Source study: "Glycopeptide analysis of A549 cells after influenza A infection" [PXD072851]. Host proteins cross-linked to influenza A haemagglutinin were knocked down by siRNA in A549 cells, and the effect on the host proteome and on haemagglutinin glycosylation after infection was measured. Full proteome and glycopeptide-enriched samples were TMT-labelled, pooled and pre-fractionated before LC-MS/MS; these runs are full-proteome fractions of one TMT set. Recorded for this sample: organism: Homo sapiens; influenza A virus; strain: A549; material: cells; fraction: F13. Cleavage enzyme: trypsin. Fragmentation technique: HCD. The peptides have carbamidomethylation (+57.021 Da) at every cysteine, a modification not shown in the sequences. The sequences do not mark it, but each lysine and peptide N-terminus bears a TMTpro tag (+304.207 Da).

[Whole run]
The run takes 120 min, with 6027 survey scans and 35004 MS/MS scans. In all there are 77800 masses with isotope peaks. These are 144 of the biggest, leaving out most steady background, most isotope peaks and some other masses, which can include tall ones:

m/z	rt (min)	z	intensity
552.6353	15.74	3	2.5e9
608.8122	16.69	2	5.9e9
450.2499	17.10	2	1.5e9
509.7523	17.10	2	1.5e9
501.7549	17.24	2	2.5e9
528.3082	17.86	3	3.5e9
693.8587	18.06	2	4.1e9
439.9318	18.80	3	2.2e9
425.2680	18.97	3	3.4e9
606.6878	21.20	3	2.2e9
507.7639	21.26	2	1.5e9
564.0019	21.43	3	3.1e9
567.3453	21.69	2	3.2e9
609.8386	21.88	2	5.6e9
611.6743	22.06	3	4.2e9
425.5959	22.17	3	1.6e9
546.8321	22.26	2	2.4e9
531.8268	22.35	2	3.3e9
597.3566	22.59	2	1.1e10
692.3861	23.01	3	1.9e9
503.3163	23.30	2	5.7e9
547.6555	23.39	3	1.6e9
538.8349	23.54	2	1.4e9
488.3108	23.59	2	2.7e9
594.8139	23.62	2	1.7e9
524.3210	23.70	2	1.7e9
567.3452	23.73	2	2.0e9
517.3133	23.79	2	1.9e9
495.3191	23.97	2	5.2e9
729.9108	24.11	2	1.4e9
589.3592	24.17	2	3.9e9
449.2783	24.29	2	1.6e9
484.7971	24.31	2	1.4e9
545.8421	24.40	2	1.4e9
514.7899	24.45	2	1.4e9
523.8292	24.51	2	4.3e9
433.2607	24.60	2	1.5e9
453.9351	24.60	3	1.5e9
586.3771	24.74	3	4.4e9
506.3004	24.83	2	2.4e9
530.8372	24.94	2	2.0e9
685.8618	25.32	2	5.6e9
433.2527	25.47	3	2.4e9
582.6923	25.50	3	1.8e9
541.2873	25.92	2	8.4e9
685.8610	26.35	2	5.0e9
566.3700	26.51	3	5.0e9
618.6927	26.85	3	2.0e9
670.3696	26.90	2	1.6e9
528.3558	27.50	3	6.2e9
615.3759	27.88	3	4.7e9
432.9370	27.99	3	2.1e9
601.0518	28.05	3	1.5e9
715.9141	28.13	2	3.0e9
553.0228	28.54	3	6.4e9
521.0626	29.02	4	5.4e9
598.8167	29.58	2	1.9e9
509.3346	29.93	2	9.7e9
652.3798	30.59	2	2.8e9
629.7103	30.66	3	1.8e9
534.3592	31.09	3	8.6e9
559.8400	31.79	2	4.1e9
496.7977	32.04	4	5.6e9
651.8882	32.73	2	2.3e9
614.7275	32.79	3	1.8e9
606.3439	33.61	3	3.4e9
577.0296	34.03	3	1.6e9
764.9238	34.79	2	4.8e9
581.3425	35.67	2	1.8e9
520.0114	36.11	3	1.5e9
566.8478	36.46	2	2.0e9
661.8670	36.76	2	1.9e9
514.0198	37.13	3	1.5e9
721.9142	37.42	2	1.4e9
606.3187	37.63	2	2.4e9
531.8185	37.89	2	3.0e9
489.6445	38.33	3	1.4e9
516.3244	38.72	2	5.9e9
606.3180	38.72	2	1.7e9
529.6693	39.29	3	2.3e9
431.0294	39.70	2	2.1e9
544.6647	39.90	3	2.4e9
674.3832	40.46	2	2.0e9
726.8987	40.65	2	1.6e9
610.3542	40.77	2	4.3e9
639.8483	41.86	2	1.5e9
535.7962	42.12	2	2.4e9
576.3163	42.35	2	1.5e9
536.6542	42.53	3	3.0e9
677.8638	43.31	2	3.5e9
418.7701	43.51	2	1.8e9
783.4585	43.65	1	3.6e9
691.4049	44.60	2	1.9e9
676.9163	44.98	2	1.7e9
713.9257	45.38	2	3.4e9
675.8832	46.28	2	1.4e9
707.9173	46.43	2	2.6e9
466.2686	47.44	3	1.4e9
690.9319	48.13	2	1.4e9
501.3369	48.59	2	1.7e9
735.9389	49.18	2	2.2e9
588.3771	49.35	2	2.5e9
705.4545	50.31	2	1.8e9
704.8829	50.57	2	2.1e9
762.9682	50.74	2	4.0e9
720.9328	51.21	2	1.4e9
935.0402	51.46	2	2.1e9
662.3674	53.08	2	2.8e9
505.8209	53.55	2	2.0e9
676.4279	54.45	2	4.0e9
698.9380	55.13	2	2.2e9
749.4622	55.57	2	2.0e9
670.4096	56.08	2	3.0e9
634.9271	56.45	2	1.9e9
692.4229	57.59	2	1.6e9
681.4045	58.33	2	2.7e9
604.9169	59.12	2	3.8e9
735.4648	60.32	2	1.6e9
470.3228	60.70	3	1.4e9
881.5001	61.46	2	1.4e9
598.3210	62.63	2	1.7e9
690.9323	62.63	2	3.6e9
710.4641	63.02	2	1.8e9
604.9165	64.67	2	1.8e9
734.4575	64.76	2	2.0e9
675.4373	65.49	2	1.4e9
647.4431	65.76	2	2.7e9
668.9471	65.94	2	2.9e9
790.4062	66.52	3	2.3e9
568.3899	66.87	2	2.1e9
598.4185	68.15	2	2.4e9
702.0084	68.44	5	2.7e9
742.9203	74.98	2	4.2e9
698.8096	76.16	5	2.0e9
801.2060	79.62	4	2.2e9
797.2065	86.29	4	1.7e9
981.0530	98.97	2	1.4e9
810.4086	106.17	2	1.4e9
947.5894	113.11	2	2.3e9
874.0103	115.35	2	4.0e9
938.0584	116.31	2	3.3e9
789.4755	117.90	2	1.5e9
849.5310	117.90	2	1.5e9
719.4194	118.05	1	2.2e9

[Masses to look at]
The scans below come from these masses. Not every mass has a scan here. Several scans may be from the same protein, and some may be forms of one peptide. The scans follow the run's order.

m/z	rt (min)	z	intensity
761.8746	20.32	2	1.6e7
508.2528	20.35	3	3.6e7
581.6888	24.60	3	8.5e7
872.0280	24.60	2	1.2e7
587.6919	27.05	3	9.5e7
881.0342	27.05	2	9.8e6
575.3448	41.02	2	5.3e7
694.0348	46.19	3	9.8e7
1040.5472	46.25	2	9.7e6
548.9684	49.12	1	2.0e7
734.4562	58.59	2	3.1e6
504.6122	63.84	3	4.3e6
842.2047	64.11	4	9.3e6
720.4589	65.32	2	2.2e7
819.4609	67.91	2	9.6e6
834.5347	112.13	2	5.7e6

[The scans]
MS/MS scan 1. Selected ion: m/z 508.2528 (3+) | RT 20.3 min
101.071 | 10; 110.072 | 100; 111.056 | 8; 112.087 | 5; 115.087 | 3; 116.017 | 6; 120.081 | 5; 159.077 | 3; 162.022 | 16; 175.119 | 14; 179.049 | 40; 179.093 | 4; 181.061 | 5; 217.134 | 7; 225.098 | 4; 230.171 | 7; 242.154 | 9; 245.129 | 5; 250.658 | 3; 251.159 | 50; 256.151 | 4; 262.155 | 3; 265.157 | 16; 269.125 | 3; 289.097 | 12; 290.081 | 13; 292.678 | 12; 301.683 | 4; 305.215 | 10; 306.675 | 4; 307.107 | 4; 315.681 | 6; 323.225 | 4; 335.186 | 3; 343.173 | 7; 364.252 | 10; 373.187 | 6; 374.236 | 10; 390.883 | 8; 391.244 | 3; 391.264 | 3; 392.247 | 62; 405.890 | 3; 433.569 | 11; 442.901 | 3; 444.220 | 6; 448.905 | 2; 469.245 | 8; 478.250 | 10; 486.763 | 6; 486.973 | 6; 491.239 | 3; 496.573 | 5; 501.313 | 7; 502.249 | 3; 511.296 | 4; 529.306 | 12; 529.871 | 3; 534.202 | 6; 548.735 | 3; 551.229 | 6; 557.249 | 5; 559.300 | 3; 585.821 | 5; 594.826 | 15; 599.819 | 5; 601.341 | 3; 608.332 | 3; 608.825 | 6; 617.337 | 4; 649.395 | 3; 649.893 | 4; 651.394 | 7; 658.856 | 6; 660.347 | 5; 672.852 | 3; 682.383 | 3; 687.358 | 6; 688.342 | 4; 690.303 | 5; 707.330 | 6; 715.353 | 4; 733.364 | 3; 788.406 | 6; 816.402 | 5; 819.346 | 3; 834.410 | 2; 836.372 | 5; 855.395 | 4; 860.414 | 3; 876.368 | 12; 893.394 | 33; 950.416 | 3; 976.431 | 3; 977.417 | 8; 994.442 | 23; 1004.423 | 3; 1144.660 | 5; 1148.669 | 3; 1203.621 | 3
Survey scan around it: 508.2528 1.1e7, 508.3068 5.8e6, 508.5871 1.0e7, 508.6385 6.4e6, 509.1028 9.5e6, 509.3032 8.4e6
Best hit: SHTGERPFQC 0.99
Explained peaks: 110.072 (immonium H) | 392.247 (b1) | 179.049 (y1) | 893.394 (y7) | 994.442 (y8) | 265.157 (b2^2) | 290.081 (y2-NH3) | 529.306 (b2) | 876.368 (y7-NH3) | 289.097 (y2-H2O) | 364.252 (a1) | 305.215 (tag ion) | 101.071 (immonium Q) | 478.250 (b6-NH3^2) | 977.417 (y8-NH3) | 217.134 (int. PF-CO) | 501.313 (a2) | 343.173 (int. GER) | 551.229 (y4) | 608.825 (b8^2) | 444.220 (int. TGER) | 707.330 (y5) | 373.187 (int. PFQ) | 534.202 (y4-NH3) | 315.681 (b3^2) | 486.763 (b6^2) | 557.249 (y9-H2O^2) | 245.129 (int. PF) | 120.081 (immonium F) | 690.303 (y5-NH3) | 112.087 (immonium R-NH3) | 599.819 (b8-H2O^2) | 836.372 (y6) | 306.675 (b3-H2O^2) | 511.296 (b2-H2O) | 307.107 (y2) | 256.151 (b2-H2O^2) | 672.852 (b9^2) | 976.431 (y8-H2O) | 159.077 (int. TG) | 335.186 (b4-H2O^2) | 819.346 (y6-NH3) | 502.249 (parent-H2O^3)

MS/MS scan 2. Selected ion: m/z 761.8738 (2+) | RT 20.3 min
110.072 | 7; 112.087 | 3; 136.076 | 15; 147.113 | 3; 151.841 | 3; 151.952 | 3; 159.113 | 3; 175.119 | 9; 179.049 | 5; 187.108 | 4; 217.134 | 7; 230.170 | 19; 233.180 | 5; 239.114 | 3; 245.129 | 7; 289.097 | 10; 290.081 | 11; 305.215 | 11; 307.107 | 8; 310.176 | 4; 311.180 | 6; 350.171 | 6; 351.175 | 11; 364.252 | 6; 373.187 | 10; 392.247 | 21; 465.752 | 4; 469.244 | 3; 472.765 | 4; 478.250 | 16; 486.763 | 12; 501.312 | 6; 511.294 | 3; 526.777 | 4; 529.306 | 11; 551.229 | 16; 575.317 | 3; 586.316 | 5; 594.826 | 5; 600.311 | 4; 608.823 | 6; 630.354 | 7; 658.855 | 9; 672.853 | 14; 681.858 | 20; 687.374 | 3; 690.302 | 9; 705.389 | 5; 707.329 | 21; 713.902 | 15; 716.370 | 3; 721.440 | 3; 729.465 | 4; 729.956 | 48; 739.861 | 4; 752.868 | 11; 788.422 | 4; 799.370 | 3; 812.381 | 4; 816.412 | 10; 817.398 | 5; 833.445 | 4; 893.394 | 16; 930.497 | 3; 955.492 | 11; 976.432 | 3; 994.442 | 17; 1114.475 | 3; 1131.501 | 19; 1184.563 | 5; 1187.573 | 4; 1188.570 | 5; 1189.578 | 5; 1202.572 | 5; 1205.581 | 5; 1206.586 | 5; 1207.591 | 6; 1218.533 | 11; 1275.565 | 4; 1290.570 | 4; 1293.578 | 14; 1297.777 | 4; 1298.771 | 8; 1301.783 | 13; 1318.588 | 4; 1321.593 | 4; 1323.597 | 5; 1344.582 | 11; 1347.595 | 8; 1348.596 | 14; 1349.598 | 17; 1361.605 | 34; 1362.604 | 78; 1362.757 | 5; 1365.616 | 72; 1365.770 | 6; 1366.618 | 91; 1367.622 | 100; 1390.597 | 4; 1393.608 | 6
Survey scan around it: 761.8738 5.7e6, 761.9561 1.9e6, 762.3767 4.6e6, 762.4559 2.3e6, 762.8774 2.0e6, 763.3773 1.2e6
Same neutral mass as scan 1, in a different charge state and at about the same time. The peaks in common include that scan's b8^2, b9^2, y1, y2, y4, y5, y7 and y8.
Best hit: SHTGERPFQC 0.99
Explained peaks: 392.247 (b1) | 707.329 (y5) | 1131.501 (y9) | 994.442 (y8) | 551.229 (y4) | 478.250 (b6-NH3^2) | 893.394 (y7) | 672.853 (b9^2) | 486.763 (b6^2) | 955.492 (b6-NH3) | 529.306 (b2) | 305.215 (tag ion) | 290.081 (y2-NH3) | 752.868 (parent-H2O^2) | 816.412 (b5) | 289.097 (y2-H2O) | 373.187 (int. PFQ) | 690.302 (y5-NH3) | 307.107 (y2) | 110.072 (immonium H) | 630.354 (b3) | 364.252 (a1) | 501.312 (a2) | 608.823 (b8^2) | 179.049 (y1) | 600.311 (b8-NH3^2) | 526.777 (b7-NH3^2) | 788.422 (a5) | 511.294 (b2-H2O) | 112.087 (immonium R-NH3) | 1114.475 (y9-NH3) | 687.374 (b4) | 976.432 (y8-H2O)

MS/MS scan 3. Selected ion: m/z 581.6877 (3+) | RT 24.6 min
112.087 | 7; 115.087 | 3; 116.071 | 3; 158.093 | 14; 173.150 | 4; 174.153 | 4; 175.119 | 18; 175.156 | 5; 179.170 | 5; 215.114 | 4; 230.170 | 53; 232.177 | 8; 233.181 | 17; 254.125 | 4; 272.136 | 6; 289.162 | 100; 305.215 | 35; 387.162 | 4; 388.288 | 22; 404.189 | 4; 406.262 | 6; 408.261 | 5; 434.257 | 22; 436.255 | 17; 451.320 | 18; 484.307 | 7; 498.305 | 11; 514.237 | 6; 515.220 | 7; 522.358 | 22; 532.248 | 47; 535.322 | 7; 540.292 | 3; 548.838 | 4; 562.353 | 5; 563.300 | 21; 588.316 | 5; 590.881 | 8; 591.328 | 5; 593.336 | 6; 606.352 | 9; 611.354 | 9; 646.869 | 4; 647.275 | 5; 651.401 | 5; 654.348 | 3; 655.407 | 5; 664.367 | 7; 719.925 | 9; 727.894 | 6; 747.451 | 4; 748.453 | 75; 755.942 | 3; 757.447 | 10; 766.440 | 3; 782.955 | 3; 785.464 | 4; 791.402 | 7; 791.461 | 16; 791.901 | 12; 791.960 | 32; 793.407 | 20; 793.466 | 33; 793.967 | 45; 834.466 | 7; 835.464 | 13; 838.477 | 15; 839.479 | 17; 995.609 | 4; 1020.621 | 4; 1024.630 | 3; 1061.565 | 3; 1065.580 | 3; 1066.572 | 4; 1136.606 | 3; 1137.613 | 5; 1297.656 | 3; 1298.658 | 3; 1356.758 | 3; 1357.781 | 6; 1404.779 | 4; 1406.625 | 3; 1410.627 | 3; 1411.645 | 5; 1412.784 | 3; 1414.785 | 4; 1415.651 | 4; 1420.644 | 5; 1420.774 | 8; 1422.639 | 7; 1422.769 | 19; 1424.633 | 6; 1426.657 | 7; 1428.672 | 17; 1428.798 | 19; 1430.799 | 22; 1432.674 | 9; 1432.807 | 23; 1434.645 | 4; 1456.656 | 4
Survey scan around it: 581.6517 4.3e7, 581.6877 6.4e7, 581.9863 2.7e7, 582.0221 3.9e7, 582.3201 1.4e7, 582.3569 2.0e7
Best hit: EEKPEAK 0.99
Explained peaks: 748.453 (y4) | 305.215 (tag ion) | 522.358 (y2) | 434.257 (b1) | 563.300 (b2) | 451.320 (y1) | 498.305 (b3^2) | 611.354 (b5^2) | 590.881 (y5^2) | 406.262 (a1) | 651.401 (y3) | 655.407 (y6^2) | 646.869 (b6^2) | 995.609 (b3)
Probable second peptide in the scan: MVEKDQDGGR (3+, m/z 581.65): 175.119 (y1) | 289.162 (y3) | 404.189 (y4) | 532.248 (y5) | 535.322 (b2) | 647.275 (y6) | 664.367 (b3)

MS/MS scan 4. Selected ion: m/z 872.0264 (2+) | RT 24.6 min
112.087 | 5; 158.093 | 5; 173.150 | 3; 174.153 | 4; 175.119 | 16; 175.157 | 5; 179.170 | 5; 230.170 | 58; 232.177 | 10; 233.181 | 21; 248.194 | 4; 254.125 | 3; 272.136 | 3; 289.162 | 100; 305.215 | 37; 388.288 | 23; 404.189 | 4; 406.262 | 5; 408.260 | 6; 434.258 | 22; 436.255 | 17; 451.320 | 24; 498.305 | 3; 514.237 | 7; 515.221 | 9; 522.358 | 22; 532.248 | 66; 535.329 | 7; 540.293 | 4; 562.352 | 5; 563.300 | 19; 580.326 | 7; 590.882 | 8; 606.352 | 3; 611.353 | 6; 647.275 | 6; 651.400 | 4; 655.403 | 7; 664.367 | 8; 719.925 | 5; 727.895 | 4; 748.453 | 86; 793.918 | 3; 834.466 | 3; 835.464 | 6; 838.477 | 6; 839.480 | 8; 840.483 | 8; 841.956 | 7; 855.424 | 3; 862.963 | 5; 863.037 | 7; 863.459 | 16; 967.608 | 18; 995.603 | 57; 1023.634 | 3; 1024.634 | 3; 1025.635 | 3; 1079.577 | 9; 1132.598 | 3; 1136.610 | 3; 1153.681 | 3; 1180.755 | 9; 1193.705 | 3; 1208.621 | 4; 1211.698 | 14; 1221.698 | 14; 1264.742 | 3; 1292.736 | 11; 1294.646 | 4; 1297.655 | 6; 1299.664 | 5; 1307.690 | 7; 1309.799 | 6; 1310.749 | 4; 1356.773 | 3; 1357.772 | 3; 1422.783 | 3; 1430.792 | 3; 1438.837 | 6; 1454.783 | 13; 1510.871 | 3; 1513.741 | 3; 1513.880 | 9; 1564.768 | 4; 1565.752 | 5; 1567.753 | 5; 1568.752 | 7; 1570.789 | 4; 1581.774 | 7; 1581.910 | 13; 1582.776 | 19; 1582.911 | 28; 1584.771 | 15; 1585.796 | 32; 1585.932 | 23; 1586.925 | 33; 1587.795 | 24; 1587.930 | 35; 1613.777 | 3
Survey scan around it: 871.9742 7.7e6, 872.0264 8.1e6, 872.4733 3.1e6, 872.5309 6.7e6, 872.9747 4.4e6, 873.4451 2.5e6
The same neutral mass as scan 3, at another charge and at about the same time. Recurring here: that scan's b3, b5^2, y1, y2, y3, y4, y5^2 and y6^2.
Best hit: EEKPEAK 0.99
Explained peaks: 748.453 (y4) | 995.603 (b3) | 305.215 (tag ion) | 451.320 (y1) | 434.258 (b1) | 522.358 (y2) | 563.300 (b2) | 967.608 (a3) | 1221.698 (b5) | 1292.736 (b6) | 1180.755 (y5) | 590.882 (y5^2) | 655.403 (y6^2) | 611.353 (b5^2) | 1309.799 (y6) | 406.262 (a1) | 651.400 (y3) | 1264.742 (a6) | 1193.705 (a5)
Probable second peptide in the scan: MVEKDQDGGR (2+, m/z 871.97): 175.119 (y1) | 289.162 (y3) | 404.189 (y4) | 532.248 (y5) | 647.275 (y6) | 664.367 (b3) | 1079.577 (y7) | 1208.621 (y8) | 1211.698 (b5) | 1307.690 (y9) | 1454.783 (b7)

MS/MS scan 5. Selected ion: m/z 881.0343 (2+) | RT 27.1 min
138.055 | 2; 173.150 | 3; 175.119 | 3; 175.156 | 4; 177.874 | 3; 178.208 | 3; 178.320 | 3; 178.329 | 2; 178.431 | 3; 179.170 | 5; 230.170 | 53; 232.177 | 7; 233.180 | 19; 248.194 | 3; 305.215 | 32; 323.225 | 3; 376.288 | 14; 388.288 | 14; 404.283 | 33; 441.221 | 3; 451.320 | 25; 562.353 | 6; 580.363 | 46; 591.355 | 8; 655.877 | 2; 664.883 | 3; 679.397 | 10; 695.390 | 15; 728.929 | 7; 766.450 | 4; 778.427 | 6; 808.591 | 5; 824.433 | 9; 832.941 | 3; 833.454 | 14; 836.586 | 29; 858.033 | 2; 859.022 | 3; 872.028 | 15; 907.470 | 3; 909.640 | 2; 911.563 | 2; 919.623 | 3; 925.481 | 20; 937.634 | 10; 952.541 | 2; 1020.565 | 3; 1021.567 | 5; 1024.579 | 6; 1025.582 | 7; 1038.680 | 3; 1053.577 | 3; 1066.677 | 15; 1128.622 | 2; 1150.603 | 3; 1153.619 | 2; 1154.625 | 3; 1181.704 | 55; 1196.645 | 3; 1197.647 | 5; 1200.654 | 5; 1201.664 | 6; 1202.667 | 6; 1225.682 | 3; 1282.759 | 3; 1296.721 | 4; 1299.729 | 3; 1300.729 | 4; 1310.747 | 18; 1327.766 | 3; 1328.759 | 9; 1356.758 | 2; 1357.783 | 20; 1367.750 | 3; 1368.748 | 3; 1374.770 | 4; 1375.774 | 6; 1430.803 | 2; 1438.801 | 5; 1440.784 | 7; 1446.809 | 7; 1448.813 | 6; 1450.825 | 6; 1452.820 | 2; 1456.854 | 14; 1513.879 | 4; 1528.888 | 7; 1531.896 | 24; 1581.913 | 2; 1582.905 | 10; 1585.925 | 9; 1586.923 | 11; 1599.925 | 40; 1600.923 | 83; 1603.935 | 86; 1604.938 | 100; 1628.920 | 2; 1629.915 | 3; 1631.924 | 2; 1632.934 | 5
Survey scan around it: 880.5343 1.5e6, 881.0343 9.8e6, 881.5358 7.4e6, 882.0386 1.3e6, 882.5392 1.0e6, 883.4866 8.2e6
Best hit: VKTEDEK 0.99
Explained peaks: 1181.704 (b5) | 580.363 (y2) | 404.283 (b1) | 305.215 (tag ion) | 836.586 (b2) | 451.320 (y1) | 1357.783 (y6) | 925.481 (y5) | 1310.747 (b6) | 872.028 (parent-H2O^2) | 695.390 (y3) | 1066.677 (b4) | 376.288 (a1) | 679.397 (y6^2) | 937.634 (b3) | 824.433 (y4) | 591.355 (b5^2) | 562.353 (y2-H2O) | 778.427 (int. KTED) | 808.591 (a2) | 1038.680 (a4) | 1282.759 (a6) | 907.470 (y5-H2O) | 919.623 (b3-H2O) | 655.877 (b6^2) | 909.640 (a3)

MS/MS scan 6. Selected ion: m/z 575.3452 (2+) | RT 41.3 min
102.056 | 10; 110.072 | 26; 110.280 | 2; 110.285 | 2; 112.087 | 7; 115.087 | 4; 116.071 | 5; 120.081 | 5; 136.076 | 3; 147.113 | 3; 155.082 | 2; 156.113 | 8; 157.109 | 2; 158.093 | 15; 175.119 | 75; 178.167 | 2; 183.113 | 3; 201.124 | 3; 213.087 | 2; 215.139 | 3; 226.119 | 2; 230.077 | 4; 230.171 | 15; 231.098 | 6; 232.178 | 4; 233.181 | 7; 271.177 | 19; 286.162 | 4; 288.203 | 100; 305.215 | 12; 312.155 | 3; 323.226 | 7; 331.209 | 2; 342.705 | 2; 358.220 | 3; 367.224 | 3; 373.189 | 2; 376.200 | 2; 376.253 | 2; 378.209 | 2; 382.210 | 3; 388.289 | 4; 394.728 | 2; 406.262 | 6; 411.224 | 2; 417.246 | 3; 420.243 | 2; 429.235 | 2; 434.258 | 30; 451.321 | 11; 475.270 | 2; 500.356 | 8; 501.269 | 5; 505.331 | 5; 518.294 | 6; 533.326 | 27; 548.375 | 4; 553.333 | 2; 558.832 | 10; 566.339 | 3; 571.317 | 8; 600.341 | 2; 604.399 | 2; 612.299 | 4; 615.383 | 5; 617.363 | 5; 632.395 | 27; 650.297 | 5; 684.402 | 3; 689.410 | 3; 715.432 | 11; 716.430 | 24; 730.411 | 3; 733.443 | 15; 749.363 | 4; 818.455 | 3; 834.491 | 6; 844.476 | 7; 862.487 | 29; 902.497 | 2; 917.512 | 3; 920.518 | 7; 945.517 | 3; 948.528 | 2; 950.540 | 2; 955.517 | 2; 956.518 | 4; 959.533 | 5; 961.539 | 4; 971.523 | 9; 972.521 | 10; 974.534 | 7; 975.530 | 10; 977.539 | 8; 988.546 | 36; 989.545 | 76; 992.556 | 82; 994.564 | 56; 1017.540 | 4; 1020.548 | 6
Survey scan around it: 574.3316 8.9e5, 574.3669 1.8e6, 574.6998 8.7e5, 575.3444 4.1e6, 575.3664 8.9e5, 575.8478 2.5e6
Best hit: EVVTEIR 0.99
Explained peaks: 288.203 (y2) | 175.119 (y1) | 434.258 (b1) | 862.487 (b5) | 533.326 (b2) | 632.395 (b3) | 716.430 (y6) | 271.177 (y2-NH3) | 158.093 (y1-NH3) | 733.443 (b4) | 305.215 (tag ion) | 715.432 (b4-H2O) | 102.056 (immonium E) | 112.087 (immonium R-NH3) | 844.476 (b5-H2O) | 834.491 (a5) | 231.098 (int. TE) | 518.294 (y4) | 406.262 (a1) | 501.269 (y4-NH3) | 505.331 (a2) | 617.363 (y5) | 566.339 (parent-H2O^2) | 201.124 (int. VT) | 417.246 (y3) | 183.113 (int. VT-H2O) | 157.109 (y1-H2O) | 604.399 (a3) | 600.341 (y5-NH3) | 213.087 (int. TE-H2O) | 429.235 (int. VVTE)

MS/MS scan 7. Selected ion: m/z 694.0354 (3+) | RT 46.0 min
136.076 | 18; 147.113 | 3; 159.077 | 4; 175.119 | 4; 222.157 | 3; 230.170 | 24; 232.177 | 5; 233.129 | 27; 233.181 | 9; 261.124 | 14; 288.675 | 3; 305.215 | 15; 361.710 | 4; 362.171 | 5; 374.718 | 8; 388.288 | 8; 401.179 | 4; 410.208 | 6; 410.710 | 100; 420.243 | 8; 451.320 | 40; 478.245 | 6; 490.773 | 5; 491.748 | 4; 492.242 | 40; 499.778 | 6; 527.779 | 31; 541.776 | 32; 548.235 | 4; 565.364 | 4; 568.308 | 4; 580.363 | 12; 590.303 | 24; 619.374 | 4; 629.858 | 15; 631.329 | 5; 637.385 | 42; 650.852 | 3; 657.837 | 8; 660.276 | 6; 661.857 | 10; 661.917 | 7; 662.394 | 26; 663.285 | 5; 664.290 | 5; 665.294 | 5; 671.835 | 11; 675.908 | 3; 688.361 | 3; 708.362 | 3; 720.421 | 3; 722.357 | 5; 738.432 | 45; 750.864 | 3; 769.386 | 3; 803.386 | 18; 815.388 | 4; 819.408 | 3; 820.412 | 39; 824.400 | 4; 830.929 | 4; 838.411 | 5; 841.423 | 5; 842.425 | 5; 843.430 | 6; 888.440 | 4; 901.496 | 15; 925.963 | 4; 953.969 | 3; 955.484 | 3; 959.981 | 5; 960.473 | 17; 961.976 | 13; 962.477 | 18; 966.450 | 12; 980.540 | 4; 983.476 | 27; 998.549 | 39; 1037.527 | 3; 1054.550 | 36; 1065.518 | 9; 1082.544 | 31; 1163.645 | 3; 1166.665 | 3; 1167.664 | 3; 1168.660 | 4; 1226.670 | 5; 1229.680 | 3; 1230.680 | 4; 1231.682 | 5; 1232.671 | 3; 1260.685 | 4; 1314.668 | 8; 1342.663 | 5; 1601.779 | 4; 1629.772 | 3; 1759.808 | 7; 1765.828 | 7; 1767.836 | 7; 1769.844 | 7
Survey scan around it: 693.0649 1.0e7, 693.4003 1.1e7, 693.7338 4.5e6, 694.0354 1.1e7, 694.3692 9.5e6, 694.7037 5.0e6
Best hit: DREDYVPYTGEK 0.99
Explained peaks: 410.710 (b4^2) | 738.432 (y4) | 637.385 (y3) | 451.320 (y1) | 492.242 (b5^2) | 998.549 (y6) | 820.412 (b4) | 1054.550 (a6) | 541.776 (b6^2) | 1082.544 (b6) | 983.476 (b5) | 233.129 (int. PY-CO) | 590.303 (b7^2) | 136.076 (immonium Y) | 803.386 (b4-NH3) | 901.496 (y5) | 305.215 (tag ion) | 261.124 (int. PY) | 966.450 (b5-NH3) | 580.363 (y2) | 671.835 (b8^2) | 1065.518 (b6-NH3) | 420.243 (b1) | 1314.668 (a8) | 499.778 (y6^2) | 362.171 (int. PYT) | 1342.663 (b8) | 490.773 (y6-H2O^2) | 722.357 (b9^2) | 619.374 (y3-H2O) | 815.388 (b11^2) | 830.929 (y11^2) | 1601.779 (a11) | 401.179 (int. RED) | 1260.685 (y8) | 159.077 (int. TG) | 548.235 (int. PYTGE) | 980.540 (y6-H2O) | 1629.772 (b11) | 720.421 (y4-H2O) | 688.361 (y9^2) | 288.675 (b2^2) | 750.864 (b10^2) | 955.484 (a5)

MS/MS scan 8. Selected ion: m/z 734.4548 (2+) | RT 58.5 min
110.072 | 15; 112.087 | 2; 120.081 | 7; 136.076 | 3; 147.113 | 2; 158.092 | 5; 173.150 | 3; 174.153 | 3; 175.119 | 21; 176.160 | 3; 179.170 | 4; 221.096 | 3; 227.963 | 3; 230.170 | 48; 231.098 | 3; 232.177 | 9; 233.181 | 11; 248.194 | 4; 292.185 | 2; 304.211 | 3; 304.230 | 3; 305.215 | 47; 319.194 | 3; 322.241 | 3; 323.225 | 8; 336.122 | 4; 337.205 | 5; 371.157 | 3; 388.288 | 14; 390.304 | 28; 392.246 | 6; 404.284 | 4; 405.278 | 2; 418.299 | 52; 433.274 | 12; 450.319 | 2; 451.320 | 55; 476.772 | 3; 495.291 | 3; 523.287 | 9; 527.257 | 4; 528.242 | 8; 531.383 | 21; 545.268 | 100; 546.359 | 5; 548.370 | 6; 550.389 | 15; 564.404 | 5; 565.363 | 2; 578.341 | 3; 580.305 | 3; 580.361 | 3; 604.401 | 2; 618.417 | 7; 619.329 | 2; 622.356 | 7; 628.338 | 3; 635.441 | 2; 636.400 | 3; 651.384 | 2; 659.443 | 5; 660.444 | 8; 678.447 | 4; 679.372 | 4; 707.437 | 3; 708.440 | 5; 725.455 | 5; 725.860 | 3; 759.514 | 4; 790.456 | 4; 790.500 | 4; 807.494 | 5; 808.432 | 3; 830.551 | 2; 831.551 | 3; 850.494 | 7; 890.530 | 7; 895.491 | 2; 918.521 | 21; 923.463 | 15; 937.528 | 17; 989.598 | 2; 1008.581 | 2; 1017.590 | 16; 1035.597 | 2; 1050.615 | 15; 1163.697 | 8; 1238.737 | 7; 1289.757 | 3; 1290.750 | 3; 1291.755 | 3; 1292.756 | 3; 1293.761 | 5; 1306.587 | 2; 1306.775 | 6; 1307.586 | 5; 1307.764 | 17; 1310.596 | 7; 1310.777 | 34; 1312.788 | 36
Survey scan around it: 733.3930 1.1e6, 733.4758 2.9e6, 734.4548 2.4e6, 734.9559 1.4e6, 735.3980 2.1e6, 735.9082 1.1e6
Best hit: ILSDGQVK 0.98
Explained peaks: 451.320 (y1) | 418.299 (b1) | 305.215 (tag ion) | 390.304 (a1) | 918.521 (b6) | 531.383 (b2) | 937.528 (y6) | 1017.590 (b7) | 1050.615 (y7) | 550.389 (y2) | 890.530 (a6) | 850.494 (y5) | 618.417 (b3) | 725.455 (parent-H2O^2) | 678.447 (y3) | 989.598 (a7)

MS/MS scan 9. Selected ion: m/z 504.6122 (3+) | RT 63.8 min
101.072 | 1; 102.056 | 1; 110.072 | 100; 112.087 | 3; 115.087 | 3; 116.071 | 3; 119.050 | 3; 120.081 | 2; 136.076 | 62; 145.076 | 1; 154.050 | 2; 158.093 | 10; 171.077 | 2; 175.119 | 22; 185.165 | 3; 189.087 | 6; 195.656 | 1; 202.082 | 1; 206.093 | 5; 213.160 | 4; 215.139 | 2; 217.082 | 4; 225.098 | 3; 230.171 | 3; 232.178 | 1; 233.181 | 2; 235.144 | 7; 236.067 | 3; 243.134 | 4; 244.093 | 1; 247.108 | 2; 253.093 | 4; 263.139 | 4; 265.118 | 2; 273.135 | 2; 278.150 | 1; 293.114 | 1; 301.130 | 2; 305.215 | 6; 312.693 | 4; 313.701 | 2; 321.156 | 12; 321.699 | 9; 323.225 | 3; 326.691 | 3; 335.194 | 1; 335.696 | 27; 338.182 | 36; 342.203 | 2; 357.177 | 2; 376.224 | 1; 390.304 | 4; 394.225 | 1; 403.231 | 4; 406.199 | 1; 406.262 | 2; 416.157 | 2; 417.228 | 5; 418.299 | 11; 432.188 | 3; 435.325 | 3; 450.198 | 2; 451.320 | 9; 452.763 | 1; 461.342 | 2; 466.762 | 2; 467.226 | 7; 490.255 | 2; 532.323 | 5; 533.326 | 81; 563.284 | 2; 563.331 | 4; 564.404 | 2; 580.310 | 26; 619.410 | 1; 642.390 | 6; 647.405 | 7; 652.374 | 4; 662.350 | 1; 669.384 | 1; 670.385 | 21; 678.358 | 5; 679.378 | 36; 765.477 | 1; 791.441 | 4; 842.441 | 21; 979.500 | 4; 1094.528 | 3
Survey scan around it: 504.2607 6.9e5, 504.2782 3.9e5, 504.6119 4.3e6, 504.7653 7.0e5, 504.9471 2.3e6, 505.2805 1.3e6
Best hit: IDHYVLEYR 0.99
Explained peaks: 110.072 (immonium H) | 533.326 (b2) | 136.076 (immonium Y) | 679.378 (y5) | 338.182 (y2) | 335.696 (b3^2) | 580.310 (y4) | 175.119 (y1) | 842.441 (y6) | 670.385 (b3) | 321.156 (y2-NH3) | 418.299 (b1) | 158.093 (y1-NH3) | 235.144 (int. YV-CO) | 467.226 (y3) | 642.390 (a3) | 305.215 (tag ion) | 417.228 (b4^2) | 263.139 (int. YV) | 253.093 (int. DH) | 390.304 (a1) | 652.374 (b3-H2O) | 243.134 (int. LE) | 213.160 (int. VL) | 979.500 (y7) | 1094.528 (y8) | 185.165 (int. VL-CO) | 112.087 (immonium R-NH3) | 225.098 (int. DH-CO) | 326.691 (b3-H2O^2) | 301.130 (int. HY) | 563.284 (y4-NH3) | 342.203 (int. VLE) | 273.135 (int. HY-CO) | 450.198 (y3-NH3) | 416.157 (int. DHY) | 265.118 (int. EY-CO) | 466.762 (b5^2) | 215.139 (int. LE-CO) | 490.255 (y7^2) | 102.056 (immonium E) | 376.224 (int. YVL) | 662.350 (y5-NH3) | 293.114 (int. EY) | 406.199 (int. LEY)

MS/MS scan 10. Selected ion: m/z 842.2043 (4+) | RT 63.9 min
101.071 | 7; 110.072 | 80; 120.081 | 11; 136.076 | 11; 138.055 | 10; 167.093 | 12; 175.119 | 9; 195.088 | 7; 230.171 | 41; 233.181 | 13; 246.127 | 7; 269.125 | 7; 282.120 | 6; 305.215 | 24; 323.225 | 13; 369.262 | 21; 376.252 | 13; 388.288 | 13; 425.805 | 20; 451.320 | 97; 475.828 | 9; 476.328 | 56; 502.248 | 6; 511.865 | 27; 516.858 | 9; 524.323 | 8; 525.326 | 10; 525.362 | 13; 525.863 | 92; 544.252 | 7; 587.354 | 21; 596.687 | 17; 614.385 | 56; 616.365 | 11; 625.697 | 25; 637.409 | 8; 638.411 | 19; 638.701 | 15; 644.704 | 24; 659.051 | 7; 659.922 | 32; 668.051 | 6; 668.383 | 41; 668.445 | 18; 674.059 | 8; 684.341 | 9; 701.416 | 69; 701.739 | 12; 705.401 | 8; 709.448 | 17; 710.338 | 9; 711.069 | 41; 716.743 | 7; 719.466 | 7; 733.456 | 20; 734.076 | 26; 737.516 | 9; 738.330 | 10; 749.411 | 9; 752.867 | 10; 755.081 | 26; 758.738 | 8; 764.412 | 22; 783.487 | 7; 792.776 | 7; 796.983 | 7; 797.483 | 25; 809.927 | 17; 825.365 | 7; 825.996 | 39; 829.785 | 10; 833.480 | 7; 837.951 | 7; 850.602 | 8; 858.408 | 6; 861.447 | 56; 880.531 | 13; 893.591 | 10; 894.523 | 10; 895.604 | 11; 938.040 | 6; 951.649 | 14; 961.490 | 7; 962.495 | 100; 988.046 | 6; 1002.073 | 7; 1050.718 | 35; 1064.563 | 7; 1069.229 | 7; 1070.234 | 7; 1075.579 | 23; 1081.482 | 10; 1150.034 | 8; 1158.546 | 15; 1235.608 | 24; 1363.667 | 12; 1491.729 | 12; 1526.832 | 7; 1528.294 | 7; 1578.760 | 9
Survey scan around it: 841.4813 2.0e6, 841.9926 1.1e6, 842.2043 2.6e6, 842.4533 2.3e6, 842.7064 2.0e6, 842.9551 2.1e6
Best hit: KITVPGNFQGHSGAQCITCSYK 0.99
Explained peaks: 962.495 (y5) | 451.320 (y1) | 525.863 (b4^2) | 110.072 (immonium H) | 701.416 (y3) | 614.385 (y2) | 476.328 (b3^2) | 861.447 (y4) | 711.069 (b15^3) | 668.383 (b14^3) | 825.996 (b10^2) | 1050.718 (b4) | 659.922 (b7^2) | 797.483 (b9^2) | 625.697 (b12^3) | 1235.608 (y7) | 305.215 (tag ion) | 644.704 (b13^3) | 1075.579 (y6) | 764.412 (b16^3) | 369.262 (b1^2) | 425.805 (b2^2) | 733.456 (b8^2) | 596.687 (b11^3) | 1158.546 (y18^2) | 951.649 (b3) | 1491.729 (y10) | 167.093 (int. GH-CO) | 1363.667 (y8) | 136.076 (immonium Y) | 120.081 (immonium F) | 894.523 (b11^2) | 1578.760 (y11) | 516.858 (b4-H2O^2) | 737.516 (b1) | 850.602 (b2) | 1150.034 (y18-NH3^2) | 1002.073 (b14^2) | 837.951 (parent-NH3^4) | 195.088 (int. GH) | 269.125 (int. PGN) | 544.252 (int. PGNFQ) | 101.071 (immonium Q) | 858.408 (y12^2) | 938.040 (b12^2) | 282.120 (int. GHS)

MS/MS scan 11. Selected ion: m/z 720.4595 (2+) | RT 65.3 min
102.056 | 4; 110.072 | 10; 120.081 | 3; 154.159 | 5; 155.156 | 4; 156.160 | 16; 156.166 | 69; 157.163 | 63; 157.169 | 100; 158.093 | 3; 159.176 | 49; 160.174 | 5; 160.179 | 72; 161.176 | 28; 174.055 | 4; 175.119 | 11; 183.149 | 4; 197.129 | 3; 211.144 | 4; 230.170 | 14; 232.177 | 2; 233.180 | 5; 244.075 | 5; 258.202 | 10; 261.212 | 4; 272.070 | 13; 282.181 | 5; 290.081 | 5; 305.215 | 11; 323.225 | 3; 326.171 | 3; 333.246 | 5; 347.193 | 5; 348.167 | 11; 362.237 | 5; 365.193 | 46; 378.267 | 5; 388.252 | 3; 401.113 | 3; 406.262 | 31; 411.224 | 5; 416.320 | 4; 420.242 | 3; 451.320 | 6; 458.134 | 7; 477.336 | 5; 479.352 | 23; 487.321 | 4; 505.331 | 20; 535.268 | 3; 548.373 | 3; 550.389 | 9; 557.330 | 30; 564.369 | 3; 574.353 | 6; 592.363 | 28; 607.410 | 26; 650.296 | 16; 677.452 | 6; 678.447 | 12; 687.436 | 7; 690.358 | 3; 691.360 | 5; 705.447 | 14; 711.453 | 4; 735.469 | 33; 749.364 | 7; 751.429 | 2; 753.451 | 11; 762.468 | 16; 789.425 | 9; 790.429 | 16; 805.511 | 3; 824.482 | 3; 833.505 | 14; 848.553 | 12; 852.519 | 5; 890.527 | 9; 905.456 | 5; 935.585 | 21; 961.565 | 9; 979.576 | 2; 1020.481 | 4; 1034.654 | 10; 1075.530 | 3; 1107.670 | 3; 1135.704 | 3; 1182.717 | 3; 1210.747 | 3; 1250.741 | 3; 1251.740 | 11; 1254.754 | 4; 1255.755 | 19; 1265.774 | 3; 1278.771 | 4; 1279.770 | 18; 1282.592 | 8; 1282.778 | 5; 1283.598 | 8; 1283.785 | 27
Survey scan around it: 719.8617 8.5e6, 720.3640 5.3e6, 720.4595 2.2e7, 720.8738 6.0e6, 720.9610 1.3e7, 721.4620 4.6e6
Best hit: TVANVTVK 0.50; or TVTRQVK 0.10
The evidence is split between these peptides.
Explained peaks for the leading candidate: 406.262 (b1) | 935.585 (y6) | 505.331 (b2) | 305.215 (tag ion) | 1034.654 (y7) | 550.389 (y2) | 890.527 (b6) | 451.320 (y1) | 477.336 (a2) | 378.267 (a1) | 711.453 (parent-H2O^2) | 487.321 (b2-H2O) | 548.373 (a3)

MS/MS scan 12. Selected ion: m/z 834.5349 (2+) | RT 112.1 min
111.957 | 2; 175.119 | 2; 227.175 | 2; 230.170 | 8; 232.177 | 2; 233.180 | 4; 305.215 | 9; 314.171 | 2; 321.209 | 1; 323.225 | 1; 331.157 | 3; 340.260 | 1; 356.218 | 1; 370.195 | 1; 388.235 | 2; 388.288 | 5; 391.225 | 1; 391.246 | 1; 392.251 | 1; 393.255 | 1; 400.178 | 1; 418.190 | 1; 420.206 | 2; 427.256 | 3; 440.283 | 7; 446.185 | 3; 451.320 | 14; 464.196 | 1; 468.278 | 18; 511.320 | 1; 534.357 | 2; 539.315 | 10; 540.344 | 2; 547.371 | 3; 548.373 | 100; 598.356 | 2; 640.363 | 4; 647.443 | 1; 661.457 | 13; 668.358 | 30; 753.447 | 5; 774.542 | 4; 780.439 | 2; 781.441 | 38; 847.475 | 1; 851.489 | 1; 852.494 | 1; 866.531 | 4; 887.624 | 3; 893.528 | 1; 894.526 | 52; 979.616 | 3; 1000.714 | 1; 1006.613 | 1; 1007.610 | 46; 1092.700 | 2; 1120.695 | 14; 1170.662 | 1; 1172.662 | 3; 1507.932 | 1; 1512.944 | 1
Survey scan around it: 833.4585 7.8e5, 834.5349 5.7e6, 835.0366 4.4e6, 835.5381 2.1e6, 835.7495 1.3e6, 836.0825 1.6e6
Best hit: YAELLLIPK 0.99
Explained peaks: 548.373 (y2) | 894.526 (b5) | 1007.610 (b6) | 781.441 (b4) | 668.358 (b3) | 468.278 (b1) | 451.320 (y1) | 1120.695 (b7) | 661.457 (y3) | 539.315 (b2) | 305.215 (tag ion) | 440.283 (a1) | 753.447 (a4) | 774.542 (y4) | 640.363 (a3) | 866.531 (a5) | 979.616 (a6) | 427.256 (int. AELL) | 887.624 (y5) | 227.175 (int. LL) | 314.171 (int. AEL) | 1092.700 (a7) | 356.218 (int. ELL) | 340.260 (int. LLL) | 511.320 (a2) | 1000.714 (y6)

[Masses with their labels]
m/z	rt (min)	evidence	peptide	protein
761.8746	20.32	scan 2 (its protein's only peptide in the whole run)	SHTGERPFQC	CTCF (or a close relative) (rests on one peptide)
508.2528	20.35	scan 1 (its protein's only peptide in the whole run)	SHTGERPFQC	CTCF (or a close relative) (rests on one peptide)
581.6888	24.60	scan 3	EEKPEAK	HDAC1 (or a close relative)
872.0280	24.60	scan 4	EEKPEAK	HDAC1 (or a close relative)
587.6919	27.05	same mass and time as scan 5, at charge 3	VKTEDEK	HDAC1
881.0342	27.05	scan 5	VKTEDEK	HDAC1
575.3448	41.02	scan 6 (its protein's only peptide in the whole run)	EVVTEIR	NOB1 (rests on one peptide)
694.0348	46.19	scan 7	DREDYVPYTGEK	TMOD3
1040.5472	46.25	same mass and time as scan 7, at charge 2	DREDYVPYTGEK	TMOD3
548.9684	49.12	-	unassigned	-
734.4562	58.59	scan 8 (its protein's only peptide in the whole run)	ILSDGQVK	ARHGAP11A (rests on one peptide)
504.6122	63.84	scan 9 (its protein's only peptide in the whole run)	IDHYVLEYR	FSD1 (rests on one peptide)
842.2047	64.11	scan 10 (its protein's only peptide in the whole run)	KITVPGNFQGHSGAQCITCSYK	SSRP1 (rests on one peptide)
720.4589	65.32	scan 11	TVANVTVK (uncertain)	-
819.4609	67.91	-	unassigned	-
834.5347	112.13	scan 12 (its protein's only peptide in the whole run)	YAELLLIPK	HERC1 (rests on one peptide)

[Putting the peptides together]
- Scans 3, 4 and 5: 2 peptides of Histone deacetylase 1 (HDAC1, Q13547). These scans cover residues 443-449 and 467-473 of its 482 residues. 1 of the peptides could also come from a close relative.